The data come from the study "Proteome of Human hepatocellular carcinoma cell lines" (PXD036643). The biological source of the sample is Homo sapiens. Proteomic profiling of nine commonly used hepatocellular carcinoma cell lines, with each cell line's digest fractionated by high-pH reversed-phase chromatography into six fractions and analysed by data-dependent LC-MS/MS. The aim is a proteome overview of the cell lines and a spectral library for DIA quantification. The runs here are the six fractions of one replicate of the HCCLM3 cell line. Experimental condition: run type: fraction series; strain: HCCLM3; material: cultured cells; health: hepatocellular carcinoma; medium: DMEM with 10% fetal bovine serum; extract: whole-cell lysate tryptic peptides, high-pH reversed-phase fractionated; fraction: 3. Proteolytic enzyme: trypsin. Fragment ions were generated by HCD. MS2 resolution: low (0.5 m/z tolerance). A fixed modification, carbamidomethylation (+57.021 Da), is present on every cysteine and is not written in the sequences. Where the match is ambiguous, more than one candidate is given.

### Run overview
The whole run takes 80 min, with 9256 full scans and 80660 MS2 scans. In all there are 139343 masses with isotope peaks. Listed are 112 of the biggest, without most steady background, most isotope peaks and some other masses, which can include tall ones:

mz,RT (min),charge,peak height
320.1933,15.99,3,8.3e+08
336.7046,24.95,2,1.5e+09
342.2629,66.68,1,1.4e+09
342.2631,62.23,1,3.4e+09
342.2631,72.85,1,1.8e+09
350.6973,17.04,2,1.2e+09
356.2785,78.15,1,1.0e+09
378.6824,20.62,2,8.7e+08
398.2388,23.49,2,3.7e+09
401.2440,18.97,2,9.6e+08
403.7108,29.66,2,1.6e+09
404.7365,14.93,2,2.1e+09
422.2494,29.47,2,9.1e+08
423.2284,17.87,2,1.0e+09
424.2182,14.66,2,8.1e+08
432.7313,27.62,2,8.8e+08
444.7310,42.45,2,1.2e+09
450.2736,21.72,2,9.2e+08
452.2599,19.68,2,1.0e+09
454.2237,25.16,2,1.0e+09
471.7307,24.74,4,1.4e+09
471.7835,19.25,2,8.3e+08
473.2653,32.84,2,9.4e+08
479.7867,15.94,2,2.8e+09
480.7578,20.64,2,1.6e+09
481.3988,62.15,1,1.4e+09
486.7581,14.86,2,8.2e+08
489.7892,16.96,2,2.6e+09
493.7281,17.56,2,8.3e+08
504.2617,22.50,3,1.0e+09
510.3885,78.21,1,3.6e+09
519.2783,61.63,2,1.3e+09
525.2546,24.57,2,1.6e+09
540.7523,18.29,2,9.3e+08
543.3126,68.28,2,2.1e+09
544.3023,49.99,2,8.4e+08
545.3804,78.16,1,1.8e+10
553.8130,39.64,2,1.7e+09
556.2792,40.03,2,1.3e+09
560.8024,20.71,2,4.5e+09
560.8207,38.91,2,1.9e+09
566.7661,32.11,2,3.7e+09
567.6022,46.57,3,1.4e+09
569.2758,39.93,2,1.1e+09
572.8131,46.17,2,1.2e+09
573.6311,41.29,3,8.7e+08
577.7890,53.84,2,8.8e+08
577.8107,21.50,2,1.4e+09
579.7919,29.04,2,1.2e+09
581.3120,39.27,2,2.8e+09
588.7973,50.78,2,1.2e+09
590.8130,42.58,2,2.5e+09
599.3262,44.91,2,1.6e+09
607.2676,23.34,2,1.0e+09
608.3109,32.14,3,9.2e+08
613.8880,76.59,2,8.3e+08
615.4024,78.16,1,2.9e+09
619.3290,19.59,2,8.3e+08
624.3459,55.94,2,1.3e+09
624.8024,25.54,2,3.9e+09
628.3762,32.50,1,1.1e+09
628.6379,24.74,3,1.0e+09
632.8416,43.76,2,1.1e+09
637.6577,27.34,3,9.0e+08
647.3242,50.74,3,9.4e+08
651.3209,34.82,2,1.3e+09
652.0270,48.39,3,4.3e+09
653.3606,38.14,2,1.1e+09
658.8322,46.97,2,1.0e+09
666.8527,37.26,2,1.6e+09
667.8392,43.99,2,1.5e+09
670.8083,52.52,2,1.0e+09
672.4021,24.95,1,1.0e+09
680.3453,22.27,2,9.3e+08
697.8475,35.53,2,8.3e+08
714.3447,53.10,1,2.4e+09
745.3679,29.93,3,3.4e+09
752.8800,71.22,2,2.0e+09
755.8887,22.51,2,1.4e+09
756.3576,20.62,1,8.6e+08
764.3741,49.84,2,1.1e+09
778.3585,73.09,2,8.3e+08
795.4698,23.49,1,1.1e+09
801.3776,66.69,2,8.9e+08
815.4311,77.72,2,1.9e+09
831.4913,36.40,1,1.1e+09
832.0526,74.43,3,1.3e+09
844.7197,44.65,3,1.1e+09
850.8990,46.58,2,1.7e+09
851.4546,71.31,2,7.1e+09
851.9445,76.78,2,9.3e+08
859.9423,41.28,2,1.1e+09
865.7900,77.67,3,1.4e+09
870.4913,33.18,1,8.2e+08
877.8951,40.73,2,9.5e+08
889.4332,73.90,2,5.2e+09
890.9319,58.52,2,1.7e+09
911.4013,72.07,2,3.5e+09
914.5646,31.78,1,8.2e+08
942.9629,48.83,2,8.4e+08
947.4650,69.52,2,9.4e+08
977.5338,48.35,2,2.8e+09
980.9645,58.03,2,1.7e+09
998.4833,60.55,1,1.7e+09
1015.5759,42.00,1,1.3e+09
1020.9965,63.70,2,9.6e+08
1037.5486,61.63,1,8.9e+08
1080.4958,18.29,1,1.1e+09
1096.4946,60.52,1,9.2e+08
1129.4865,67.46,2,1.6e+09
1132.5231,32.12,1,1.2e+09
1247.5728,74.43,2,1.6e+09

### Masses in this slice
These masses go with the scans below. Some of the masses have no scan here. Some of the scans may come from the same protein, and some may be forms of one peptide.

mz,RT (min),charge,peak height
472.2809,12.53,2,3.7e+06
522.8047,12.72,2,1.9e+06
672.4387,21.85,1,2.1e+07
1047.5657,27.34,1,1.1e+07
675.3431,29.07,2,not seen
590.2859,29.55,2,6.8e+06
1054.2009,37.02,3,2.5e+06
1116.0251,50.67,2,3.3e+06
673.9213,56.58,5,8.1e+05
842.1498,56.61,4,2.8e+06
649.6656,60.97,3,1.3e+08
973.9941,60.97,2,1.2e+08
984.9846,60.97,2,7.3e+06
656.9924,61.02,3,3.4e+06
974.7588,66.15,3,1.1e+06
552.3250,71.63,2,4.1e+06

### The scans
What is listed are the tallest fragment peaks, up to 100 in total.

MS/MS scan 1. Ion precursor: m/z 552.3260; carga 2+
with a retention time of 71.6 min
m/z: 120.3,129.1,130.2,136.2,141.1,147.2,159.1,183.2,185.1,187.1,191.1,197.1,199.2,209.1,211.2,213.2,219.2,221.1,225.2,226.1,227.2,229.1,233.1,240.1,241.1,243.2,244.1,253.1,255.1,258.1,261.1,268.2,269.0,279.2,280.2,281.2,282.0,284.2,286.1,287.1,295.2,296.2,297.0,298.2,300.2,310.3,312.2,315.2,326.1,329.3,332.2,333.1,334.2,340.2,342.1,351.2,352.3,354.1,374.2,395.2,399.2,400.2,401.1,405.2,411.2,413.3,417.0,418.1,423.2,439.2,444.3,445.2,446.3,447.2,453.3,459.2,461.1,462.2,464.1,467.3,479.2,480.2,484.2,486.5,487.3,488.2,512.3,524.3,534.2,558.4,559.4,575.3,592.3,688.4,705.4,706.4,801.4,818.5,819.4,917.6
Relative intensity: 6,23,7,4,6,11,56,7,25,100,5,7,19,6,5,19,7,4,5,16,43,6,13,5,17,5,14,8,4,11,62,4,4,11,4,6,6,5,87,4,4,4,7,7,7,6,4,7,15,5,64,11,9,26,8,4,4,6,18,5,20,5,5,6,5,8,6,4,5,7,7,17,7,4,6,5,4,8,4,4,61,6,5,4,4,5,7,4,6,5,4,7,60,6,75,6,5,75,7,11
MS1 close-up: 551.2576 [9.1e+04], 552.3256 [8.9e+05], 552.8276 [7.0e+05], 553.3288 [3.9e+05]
Interpretation: DAVLLLFANK
Posterior probability: 99%
From: ADP-ribosylation factor 4 (ARF4, P18085)
Fragment ions:
y1-H2O	129.1
y1	147.2
a2	159.1
b2	187.1
y2-NH3	244.1
a3	258.1
y2	261.1
b3-H2O	268.2
b3	286.1
y3-NH3	315.2
y3	332.2
b4	399.2
b4 isotope	400.2
y4-NH3	462.2
y4	479.2
y4 isotope	480.2
b5	512.3
y5-NH3	575.3
y5	592.3
y6-NH3	688.4
y6	705.4
y6 isotope	706.4
y7-NH3	801.4
y7	818.5
y7 isotope	819.4
y8	917.6

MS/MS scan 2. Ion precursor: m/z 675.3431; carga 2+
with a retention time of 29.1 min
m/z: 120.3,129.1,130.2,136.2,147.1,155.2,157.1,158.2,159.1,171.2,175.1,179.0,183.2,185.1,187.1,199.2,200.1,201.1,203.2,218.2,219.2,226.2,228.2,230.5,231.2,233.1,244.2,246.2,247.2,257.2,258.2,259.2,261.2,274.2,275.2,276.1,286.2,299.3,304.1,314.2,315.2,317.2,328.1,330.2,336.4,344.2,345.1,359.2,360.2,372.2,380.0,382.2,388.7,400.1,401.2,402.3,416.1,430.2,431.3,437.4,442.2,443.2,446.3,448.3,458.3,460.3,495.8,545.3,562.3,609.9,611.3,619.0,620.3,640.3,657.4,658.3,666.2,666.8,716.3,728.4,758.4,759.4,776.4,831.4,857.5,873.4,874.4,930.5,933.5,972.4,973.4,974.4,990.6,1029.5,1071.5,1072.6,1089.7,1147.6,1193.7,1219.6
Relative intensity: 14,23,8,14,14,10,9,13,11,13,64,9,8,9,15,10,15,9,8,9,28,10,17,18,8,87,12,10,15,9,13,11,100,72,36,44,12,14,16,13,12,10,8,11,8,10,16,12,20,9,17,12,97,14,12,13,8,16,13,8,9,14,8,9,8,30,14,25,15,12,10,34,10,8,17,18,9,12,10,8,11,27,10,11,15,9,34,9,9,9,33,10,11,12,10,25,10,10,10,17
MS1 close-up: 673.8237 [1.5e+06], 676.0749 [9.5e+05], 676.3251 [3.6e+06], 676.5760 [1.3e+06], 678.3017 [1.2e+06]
Interpretation: IFVVDSNDRER
Posterior probability: 99%
From: ADP-ribosylation factor 4 (ARF4, P18085) (or a close relative)
Fragment ions:
y1-H2O	157.1
y1	175.1
a2	233.1
b2	261.2
y2-H2O	286.2
y2	304.1
y5-H2O^2	336.4
y5^2	345.1
b3	360.2
y6^2	388.7
y3-NH3	443.2
y7^2	446.3
y3	460.3
y8^2	495.8
y9^2	545.3
y10^2	619.0
b7-NH3	758.4
y6	776.4
b8-NH3 or y7-H2O	873.4
y7-NH3	874.4
y8-H2O	972.4
y8-NH3	973.4
y8-NH3 isotope	974.4
y8	990.6
b9-NH3	1029.5
y9-H2O	1071.5
y9	1089.7
y10-NH3	1219.6

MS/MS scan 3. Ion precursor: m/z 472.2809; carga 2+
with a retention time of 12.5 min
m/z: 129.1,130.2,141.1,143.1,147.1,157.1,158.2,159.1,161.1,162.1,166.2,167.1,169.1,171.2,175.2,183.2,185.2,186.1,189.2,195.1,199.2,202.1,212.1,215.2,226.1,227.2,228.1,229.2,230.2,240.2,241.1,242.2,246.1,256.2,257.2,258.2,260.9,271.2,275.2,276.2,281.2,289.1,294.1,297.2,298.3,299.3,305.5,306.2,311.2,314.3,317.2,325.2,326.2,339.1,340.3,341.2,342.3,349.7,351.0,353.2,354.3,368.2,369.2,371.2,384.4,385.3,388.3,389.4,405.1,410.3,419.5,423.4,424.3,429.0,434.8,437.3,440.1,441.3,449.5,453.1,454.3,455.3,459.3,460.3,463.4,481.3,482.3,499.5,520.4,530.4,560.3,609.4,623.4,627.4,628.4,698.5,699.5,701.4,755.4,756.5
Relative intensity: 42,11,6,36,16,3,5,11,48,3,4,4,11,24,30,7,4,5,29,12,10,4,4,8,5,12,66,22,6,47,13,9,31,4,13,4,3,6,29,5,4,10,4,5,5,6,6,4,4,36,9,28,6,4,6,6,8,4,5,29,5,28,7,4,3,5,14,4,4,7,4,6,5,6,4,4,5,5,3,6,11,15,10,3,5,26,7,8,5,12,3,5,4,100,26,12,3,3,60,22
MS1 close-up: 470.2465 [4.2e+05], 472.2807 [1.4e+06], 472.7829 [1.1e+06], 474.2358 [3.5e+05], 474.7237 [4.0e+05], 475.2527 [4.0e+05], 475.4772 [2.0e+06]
Interpretation: STGAPAAIKK
Posterior probability: 99%
From: Macrophage-capping protein (CAPG, P40121)
Fragment ions:
y1-H2O	129.1
y1	147.1
a2	161.1
b2-H2O	171.2
b2	189.2
b3-H2O	228.1
b3	246.1
y2-H2O	257.2
y2	275.2
a4	289.1
y6^2	314.3
b4	317.2
y3	388.3
y3 isotope	389.4
y4-H2O	441.3
y4	459.3
y4 isotope	460.3
y5	530.4
y6	627.4
y6 isotope	628.4
y7	698.5
y7 isotope	699.5
y8	755.4
y8 isotope	756.5

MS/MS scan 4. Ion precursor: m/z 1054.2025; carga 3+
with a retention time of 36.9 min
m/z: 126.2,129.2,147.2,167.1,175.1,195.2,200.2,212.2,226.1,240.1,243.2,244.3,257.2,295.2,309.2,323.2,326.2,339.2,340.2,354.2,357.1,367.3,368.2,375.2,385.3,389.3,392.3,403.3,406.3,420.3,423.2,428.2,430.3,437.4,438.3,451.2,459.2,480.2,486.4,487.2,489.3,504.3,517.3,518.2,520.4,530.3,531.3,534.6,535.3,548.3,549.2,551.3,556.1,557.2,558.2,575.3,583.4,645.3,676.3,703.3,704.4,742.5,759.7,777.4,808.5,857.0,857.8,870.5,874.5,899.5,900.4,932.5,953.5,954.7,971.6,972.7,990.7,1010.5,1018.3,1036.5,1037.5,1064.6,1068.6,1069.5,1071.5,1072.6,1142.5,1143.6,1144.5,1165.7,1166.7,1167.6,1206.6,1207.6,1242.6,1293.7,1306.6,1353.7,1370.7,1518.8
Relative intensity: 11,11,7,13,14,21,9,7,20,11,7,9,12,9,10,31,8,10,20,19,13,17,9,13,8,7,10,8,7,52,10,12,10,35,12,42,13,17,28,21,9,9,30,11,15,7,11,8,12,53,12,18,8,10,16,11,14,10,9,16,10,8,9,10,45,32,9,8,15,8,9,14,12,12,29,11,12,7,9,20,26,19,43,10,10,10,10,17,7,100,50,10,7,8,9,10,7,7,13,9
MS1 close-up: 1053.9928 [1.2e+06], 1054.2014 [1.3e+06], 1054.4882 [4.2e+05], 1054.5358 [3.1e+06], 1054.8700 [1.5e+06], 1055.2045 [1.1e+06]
Interpretation: QQQPPPQQPPPPQPPPQQPPPPPSYSPAR
Posterior probability: 99%
From: Heterogeneous nuclear ribonucleoprotein U-like protein 1 (HNRNPUL1, Q9BUJ2)
Fragment ions:
y1	175.1
b2-NH3	240.1
b2	257.2
y3-NH3	326.2
b3-H2O	367.3
b3	385.3
y7^2	389.3
y4	430.3
y9^2	486.4
y5-H2O	575.3
y11^2	583.4
b6	676.3
y7	777.4
y15^2	808.5
y16^2	857.0
b16^2	870.5
y8	874.5
b8	932.5
y9-H2O	953.5
y9	971.6
y9 isotope	972.7
y19^2	1018.3
y10	1068.6
y10 isotope	1069.5
y11	1165.7
y11 isotope	1166.7
b11-NH3	1206.6
y12	1293.7
y14	1518.8

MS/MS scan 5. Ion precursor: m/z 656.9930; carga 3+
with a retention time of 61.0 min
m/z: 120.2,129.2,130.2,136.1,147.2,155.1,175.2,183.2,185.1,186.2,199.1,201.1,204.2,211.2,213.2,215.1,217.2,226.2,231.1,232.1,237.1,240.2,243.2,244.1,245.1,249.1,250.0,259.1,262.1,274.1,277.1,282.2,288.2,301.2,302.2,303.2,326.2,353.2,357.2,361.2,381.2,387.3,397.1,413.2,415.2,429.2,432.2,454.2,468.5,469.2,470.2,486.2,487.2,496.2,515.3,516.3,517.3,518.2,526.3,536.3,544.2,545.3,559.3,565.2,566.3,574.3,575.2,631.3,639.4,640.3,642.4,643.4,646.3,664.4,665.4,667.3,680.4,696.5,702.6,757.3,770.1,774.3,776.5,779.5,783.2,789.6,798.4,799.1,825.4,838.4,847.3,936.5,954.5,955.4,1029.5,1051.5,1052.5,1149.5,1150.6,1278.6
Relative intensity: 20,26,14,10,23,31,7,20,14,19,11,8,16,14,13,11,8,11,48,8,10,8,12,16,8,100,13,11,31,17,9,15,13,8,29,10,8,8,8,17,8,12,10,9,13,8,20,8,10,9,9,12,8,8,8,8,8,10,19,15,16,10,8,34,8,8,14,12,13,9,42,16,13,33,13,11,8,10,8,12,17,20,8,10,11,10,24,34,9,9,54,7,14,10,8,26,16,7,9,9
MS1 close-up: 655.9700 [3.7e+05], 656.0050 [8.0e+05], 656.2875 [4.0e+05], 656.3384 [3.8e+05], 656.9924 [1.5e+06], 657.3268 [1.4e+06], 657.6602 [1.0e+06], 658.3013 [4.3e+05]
Interpretation: EFPGFLENQKDPLAVDK plus a sodium ion in place of a proton (+21.982 Da), site not determined
Posterior probability: 90%
From: Protein S100-A10 (S100A10, P60903)
Fragment ions:
y1	147.2
y2-H2O	244.1
a2	249.1
b2-H2O	259.1
y2	262.1
b2	277.1
y3	361.2
y7-H2O^2	381.2
b4-H2O	413.2
y4-NH3	415.2
y4	432.2
y8^2	454.2
y15^3	565.2
y10^2	575.2
y6	642.4
y6 isotope	643.4
b11^2	664.4
y12^2	696.5
y13^2	770.1
y7	779.5
y14^2	798.4
y15^2	847.3
y10	1149.5
y11	1278.6

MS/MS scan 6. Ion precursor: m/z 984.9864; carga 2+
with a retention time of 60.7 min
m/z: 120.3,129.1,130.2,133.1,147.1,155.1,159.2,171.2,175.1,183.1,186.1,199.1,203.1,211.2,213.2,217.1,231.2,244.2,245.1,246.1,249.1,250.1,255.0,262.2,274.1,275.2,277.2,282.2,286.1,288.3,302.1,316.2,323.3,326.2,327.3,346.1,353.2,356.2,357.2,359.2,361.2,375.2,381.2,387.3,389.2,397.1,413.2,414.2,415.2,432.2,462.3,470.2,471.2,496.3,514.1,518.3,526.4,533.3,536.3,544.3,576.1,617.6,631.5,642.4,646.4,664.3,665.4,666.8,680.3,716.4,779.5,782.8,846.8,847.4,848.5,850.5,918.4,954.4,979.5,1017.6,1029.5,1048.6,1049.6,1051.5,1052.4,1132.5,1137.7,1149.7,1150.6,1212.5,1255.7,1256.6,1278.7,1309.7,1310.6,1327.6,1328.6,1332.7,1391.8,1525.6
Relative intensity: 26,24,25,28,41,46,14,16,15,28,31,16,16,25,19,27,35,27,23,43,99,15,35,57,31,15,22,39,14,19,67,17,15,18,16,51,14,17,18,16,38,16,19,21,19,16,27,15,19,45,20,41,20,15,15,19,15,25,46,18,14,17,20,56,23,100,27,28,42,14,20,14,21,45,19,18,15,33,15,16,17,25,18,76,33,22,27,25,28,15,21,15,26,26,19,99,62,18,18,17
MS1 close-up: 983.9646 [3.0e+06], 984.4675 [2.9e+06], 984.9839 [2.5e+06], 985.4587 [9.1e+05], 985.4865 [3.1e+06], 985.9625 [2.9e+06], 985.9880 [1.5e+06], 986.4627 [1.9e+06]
Same neutral mass as scan 5, in a different charge state and at about the same time. Recurring here: scan 5's y2, y3, y4, y6, y7, y10, y11 and y15^2.
Interpretation: EFPGFLENQKDPLAVDK + a sodium ion in place of a proton (+21.982 Da) (site open)
Posterior probability: 90%
From: Protein S100-A10 (S100A10, P60903)
Fragment ions:
y1-H2O	129.1
y1	147.1
y2-H2O	244.2
a2	249.1
y2	262.2
b2	277.2
a3	346.1
b3-H2O	356.2
y3	361.2
b4-H2O	413.2
y4-NH3	415.2
y4	432.2
y9^2	518.3
y6	642.4
b11^2	664.3
y7	779.5
y15^2	847.4
y9-H2O	1017.6
y10	1149.7
y11	1278.7
b11	1327.6
b11 isotope	1328.6
y12	1391.8

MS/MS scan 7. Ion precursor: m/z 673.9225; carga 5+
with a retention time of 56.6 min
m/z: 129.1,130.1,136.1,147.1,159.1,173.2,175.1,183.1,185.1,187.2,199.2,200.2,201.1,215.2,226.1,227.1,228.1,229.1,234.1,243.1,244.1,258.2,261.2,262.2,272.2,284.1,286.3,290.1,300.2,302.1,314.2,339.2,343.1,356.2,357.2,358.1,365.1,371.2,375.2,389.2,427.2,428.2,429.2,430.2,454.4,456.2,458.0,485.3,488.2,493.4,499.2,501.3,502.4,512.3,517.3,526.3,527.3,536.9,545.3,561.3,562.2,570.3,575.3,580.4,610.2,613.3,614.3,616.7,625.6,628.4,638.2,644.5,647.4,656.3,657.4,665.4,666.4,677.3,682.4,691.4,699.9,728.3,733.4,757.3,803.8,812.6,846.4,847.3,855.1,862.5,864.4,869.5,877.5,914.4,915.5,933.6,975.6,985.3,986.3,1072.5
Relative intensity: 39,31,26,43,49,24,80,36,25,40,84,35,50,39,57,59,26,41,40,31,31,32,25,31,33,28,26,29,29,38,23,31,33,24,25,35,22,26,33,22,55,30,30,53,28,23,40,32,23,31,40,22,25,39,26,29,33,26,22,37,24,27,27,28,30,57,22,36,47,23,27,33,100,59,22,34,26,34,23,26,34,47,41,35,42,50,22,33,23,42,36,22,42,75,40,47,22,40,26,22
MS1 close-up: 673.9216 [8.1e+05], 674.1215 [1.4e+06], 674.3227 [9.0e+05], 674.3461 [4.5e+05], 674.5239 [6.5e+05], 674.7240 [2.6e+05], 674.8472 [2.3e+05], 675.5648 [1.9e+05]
Interpretation: NFLHLTDKDGEQPQILLEDSSAGEDSVHDR
Posterior probability: 99%
From: Ubiquitin carboxyl-terminal hydrolase 47 (USP47, Q96K76)
Fragment ions:
y1	175.1
a2	234.1
y2	290.1
b3-H2O	357.2
b3	375.2
y3	427.2
b8^2	485.3
b4	512.3
y4	526.3
y10^2	536.9
y11^2	580.4
y5	613.3
y5 isotope	614.3
y6	728.3
y8	914.4
y8 isotope	915.5
y18-H2O^2	975.6
y9	985.3
y9 isotope	986.3
y10	1072.5

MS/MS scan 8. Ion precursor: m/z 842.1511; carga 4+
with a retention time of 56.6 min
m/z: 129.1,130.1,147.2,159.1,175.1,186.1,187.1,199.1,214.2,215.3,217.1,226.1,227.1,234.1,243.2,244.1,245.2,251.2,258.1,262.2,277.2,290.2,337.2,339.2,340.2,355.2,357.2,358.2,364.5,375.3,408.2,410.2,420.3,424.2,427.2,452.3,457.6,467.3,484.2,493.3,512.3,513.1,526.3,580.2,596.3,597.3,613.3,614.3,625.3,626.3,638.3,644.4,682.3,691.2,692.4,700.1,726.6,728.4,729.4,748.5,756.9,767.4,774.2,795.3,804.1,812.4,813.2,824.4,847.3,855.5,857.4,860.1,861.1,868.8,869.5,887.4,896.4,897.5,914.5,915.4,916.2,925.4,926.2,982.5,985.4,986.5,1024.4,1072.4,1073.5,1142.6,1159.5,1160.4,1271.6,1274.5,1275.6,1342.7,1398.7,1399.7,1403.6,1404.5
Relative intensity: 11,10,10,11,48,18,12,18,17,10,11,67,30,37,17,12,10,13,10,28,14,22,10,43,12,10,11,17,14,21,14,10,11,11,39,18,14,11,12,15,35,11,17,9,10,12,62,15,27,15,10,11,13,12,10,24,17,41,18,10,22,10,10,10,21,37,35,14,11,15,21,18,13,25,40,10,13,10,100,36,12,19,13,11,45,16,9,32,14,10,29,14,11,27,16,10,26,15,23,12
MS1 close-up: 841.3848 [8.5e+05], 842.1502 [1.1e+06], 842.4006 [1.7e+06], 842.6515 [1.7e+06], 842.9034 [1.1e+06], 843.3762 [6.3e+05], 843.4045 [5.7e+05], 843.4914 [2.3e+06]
The same neutral mass as scan 7, in a different charge state and at about the same time. Recurring here: that scan's y2, y3, y4, y5, y6, y8, y9 and y10.
Interpretation: NFLHLTDKDGEQPQILLEDSSAGEDSVHDR
Posterior probability: 99%
From: Ubiquitin carboxyl-terminal hydrolase 47 (USP47, Q96K76)
Fragment ions:
y1	175.1
y3^2	214.2
a2	234.1
b2	262.2
y2	290.2
b3-H2O	357.2
b3-NH3	358.2
b3	375.3
y3-NH3	410.2
y3	427.2
y9^2	493.3
b4	512.3
b4 isotope	513.1
y4	526.3
y5-NH3	596.3
a5	597.3
y5	613.3
y5 isotope	614.3
b5	625.3
b5 isotope	626.3
b12^2	700.1
y6	728.4
y6 isotope	729.4
b13^2	748.5
b14^2	812.4
b7-NH3	824.4
y7	857.4
b15-H2O^2	860.1
y8-H2O	896.4
y8	914.5
y8 isotope	915.4
b16^2	925.4
b17^2	982.5
y9	985.4
y9 isotope	986.5
y10	1072.4
y10 isotope	1073.5
y11	1159.5
y11 isotope	1160.4
y12	1274.5
y12 isotope	1275.6
b12	1398.7
b12 isotope	1399.7
y13	1403.6
y13 isotope	1404.5

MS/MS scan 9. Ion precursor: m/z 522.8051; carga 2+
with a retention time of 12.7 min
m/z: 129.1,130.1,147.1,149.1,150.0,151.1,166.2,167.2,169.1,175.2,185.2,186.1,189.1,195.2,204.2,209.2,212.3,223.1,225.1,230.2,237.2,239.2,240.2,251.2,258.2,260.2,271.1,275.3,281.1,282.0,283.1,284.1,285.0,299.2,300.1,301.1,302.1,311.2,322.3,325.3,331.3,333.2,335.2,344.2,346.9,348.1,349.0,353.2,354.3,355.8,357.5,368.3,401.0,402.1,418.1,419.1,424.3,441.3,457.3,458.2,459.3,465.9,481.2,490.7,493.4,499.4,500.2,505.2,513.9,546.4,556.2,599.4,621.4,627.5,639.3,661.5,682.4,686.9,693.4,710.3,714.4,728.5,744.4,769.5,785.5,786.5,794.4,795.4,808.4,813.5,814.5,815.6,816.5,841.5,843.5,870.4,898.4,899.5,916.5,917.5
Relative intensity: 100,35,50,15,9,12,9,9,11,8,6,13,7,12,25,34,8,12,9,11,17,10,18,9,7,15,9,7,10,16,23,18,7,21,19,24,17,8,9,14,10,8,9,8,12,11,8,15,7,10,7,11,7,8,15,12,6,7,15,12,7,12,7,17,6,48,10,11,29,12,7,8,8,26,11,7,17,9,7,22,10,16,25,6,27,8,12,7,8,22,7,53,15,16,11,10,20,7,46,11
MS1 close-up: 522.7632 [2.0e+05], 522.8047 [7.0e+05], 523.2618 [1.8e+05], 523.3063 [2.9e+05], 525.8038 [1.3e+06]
Interpretation: KTSTGAPAAIK
Posterior probability: 99%
From: Macrophage-capping protein (CAPG, P40121)
Fragment ions:
y1-H2O	129.1
y1	147.1
b2-H2O	212.3
b2	230.2
y2	260.2
b3-H2O	299.2
y3	331.3
y4	402.1
b4	418.1
b5-H2O	457.3
y5	499.4
y5 isotope	500.2
prec-H2O^2	513.9
b6	546.4
y7	627.5
b8	714.4
y8	728.5
b9	785.5
b9 isotope	786.5
y9	815.6
y9 isotope	816.5
y10	916.5
y10 isotope	917.5

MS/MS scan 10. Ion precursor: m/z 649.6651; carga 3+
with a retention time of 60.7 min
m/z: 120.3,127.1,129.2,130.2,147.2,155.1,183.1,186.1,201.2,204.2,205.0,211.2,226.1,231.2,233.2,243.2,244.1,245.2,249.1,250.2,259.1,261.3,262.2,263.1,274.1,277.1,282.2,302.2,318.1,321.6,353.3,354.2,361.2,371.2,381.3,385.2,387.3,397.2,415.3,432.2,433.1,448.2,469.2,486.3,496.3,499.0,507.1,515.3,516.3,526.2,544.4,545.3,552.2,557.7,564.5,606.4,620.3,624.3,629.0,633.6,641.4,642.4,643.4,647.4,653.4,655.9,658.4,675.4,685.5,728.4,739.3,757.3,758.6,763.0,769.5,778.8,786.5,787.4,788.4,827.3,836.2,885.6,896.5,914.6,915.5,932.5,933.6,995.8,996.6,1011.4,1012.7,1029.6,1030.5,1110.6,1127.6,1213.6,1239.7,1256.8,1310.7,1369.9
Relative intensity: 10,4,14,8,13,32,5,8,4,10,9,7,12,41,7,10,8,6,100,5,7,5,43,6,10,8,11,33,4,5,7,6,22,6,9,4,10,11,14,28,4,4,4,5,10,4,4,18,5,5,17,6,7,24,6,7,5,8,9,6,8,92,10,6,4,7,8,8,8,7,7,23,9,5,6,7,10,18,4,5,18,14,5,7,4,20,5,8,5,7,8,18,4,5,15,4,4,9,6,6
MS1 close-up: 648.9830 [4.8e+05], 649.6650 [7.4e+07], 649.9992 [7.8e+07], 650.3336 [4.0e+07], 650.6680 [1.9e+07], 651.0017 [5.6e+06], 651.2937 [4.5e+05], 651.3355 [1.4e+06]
Relative to scan 5, the neutral mass is about 21.98 Da lighter. The peaks in common include scan 5's b2, y1, y2, y3, y4 and y6. Moved by the same mass, divided by the ion's charge: scan 5's b11^2 to 653.4, y7 to 757.3, y10 to 1127.6, y10^2 to 564.5, y11 to 1256.8.
Interpretation: EFPGFLENQKDPLAVDK
Posterior probability: 99%
From: Protein S100-A10 (S100A10, P60903)
Fragment ions:
y1-H2O	129.2
y1	147.2
a2	249.1
b2-H2O	259.1
y2	262.2
b2	277.1
y3	361.2
y4-NH3	415.3
y4	432.2
y4 isotope	433.1
y15^3	557.7
y10^2	564.5
y6-H2O	624.3
y11^2	629.0
y6	642.4
y6 isotope	643.4
b11^2	653.4
y12^2	685.5
y7	757.3
b13^2	758.6
y14^2	787.4
y15^2	836.2
y8	885.6
y10-NH3	1110.6
y10	1127.6
y11	1256.8

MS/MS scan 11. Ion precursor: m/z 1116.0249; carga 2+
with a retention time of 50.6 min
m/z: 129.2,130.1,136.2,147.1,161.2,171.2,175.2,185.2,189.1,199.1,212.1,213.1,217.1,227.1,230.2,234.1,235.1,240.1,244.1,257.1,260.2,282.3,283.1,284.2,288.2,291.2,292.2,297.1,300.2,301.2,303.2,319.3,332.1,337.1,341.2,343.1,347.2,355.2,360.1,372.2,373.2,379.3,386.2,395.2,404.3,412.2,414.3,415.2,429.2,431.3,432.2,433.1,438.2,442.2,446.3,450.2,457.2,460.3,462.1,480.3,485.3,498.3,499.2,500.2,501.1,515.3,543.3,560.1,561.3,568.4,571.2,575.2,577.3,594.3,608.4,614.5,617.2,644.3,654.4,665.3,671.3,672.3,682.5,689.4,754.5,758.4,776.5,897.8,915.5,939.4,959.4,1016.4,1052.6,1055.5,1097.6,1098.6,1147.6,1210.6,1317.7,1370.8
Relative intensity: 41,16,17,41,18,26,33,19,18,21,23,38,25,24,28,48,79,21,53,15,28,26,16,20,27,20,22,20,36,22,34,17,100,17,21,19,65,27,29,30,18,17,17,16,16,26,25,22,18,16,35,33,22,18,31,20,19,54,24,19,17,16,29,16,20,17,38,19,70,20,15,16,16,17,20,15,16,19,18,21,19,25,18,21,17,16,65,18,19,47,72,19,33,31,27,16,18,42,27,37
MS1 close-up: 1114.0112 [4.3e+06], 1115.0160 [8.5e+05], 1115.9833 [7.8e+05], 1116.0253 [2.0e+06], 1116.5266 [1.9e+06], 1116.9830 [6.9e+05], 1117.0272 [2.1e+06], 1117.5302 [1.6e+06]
Interpretation: TSEDQQTACGTIYSQTLSIK
Posterior probability: 99%
From: Mitotic checkpoint serine/threonine-protein kinase BUB1 beta (BUB1B, O60566)
Fragment ions:
Y immonium	136.2
y1	147.1
b2	189.1
y2	260.2
y3	347.2
y4-H2O	442.2
y4	460.3
y5-H2O or b5-H2O	543.3
y5	561.3
y10^2	577.3
b6-H2O or y6-H2O	671.3
b6-NH3 or y6-NH3	672.3
y6	689.4
y7-H2O	758.4
y7	776.5
y8	939.4
y9	1052.6
y11	1210.6
y12	1370.8

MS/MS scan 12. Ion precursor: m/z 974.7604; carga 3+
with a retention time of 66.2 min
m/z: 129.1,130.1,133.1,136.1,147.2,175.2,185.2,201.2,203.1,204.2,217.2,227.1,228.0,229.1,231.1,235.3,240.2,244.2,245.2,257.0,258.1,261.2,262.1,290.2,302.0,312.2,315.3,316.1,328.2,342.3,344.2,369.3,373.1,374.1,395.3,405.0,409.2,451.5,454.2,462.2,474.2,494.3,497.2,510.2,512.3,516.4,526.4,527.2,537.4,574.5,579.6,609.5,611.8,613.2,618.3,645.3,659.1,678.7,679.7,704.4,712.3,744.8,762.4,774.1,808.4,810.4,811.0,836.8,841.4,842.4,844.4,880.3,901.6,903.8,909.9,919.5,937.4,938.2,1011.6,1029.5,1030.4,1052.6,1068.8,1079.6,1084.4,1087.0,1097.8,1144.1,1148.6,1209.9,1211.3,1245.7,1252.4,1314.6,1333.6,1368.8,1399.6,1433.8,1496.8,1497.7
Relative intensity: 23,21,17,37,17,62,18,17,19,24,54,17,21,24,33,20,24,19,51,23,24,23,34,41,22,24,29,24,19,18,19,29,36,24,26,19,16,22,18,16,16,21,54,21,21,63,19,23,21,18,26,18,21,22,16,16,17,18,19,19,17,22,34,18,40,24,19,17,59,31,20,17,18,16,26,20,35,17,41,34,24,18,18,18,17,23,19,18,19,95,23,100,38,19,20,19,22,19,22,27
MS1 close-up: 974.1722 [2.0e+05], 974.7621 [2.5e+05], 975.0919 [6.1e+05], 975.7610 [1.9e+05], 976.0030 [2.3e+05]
Interpretation: TEDQACGGSLPFYPFAEDEPVDQGHR
Posterior probability: 99%
From: SID1 transmembrane family member 2 (SIDT2, Q8NBJ9)
Fragment ions:
Y immonium	136.1
y1	175.2
y3^2	185.2
a2	203.1
b2	231.1
y2	312.2
b3-H2O	328.2
y3	369.3
y7^2	405.0
b4	474.2
y4	497.2
b7 or b14^2	762.4
y7	808.4
y15^2	903.8
y8-H2O	919.5
y8	937.4
y8 isotope	938.2
y9 or y18^2	1052.6
y11	1252.4
y12	1399.6
y13	1496.8

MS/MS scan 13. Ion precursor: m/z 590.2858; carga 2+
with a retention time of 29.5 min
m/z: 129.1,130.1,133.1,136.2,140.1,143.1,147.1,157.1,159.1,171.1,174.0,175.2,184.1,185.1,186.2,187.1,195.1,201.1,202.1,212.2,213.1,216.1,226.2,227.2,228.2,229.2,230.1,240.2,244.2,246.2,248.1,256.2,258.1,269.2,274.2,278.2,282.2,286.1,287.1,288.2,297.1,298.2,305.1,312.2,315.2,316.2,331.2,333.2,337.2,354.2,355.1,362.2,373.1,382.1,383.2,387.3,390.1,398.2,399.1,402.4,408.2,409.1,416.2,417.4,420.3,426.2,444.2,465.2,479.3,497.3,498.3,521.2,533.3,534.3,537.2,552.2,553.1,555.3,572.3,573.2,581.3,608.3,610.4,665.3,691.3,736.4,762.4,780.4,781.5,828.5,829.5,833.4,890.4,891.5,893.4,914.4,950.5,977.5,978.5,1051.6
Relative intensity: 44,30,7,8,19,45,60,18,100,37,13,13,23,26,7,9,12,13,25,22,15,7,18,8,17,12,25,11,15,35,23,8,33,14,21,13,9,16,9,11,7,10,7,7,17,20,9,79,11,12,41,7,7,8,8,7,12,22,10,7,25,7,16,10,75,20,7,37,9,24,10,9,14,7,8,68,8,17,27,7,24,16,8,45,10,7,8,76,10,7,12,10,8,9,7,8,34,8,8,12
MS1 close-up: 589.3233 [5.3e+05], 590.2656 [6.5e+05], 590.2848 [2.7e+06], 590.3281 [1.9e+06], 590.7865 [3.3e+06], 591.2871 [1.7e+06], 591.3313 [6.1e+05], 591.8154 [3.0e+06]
Interpretation: QTGIDLSGCTK
Posterior probability: 99%
From: Cell cycle and apoptosis regulator protein 2 (CCAR2, Q8N163)
Fragment ions:
y1-H2O	129.1
y1	147.1
a2	202.1
b2-H2O	212.2
b2	230.1
y2	248.1
b3-H2O	269.2
b3	287.1
y6^2	333.2
b4-NH3	383.2
y3-H2O	390.1
y3	408.2
y3 isotope	409.1
y4	465.2
b5-H2O	497.3
y5	552.2
y5 isotope	553.1
prec-H2O^2	581.3
b6-H2O	610.4
y6	665.3
y7	780.4
y7 isotope	781.5
y8	893.4
b9-H2O	914.4
y9	950.5
y10	1051.6

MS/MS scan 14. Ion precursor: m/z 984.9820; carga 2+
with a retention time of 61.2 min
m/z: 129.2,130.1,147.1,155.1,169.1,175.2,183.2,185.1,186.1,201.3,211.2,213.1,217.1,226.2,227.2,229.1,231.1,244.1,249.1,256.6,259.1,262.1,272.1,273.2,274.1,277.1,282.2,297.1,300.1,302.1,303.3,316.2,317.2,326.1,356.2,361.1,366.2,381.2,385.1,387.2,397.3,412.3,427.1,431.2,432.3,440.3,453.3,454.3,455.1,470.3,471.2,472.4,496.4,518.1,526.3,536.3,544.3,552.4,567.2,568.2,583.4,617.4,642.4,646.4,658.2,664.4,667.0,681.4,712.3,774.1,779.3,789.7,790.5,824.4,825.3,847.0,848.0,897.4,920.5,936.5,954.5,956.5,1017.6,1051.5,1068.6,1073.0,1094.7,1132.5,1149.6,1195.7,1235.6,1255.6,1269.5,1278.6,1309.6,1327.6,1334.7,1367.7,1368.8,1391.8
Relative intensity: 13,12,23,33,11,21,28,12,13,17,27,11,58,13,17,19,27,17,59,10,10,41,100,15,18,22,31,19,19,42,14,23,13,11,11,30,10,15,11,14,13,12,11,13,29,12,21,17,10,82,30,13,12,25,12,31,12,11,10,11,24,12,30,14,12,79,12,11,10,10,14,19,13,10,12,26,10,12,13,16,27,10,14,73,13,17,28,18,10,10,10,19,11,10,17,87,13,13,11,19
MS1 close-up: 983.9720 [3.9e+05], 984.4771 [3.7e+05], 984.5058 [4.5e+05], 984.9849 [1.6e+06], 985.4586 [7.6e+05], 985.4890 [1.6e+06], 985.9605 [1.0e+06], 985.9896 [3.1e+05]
Interpretation: unknown

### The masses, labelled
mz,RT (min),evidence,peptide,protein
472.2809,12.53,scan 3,STGAPAAIKK,CAPG
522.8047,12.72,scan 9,KTSTGAPAAIK,CAPG
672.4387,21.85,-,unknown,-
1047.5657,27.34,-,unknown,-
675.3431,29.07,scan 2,IFVVDSNDRER,ARF4 (or a close relative)
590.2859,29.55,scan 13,QTGIDLSGCTK,CCAR2
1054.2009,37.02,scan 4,QQQPPPQQPPPPQPPPQQPPPPPSYSPAR,HNRNPUL1
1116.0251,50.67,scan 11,TSEDQQTACGTIYSQTLSIK,BUB1B
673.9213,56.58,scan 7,NFLHLTDKDGEQPQILLEDSSAGEDSVHDR,USP47
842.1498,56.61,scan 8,NFLHLTDKDGEQPQILLEDSSAGEDSVHDR,USP47
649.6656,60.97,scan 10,EFPGFLENQKDPLAVDK,S100A10
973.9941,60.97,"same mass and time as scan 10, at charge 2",EFPGFLENQKDPLAVDK,S100A10
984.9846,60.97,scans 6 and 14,"EFPGFLENQKDPLAVDK plus a sodium ion in place of a proton (+21.982 Da), site not determined",S100A10
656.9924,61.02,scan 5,EFPGFLENQKDPLAVDK + a sodium ion in place of a proton (+21.982 Da) (site open),S100A10
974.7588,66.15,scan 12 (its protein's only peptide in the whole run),TEDQACGGSLPFYPFAEDEPVDQGHR,SIDT2 (rests on one peptide)
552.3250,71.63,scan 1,DAVLLLFANK,ARF4

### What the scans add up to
- Scans 1 and 2: 2 peptides of ADP-ribosylation factor 4 (ARF4, P18085). These scans cover residues 89-99 and 118-127 of its 180 residues. 1 of the peptides could also come from a close relative.
- Scans 3 and 9: 2 peptides of Macrophage-capping protein (CAPG, P40121). These scans cover residues 127-138 of its 348 residues.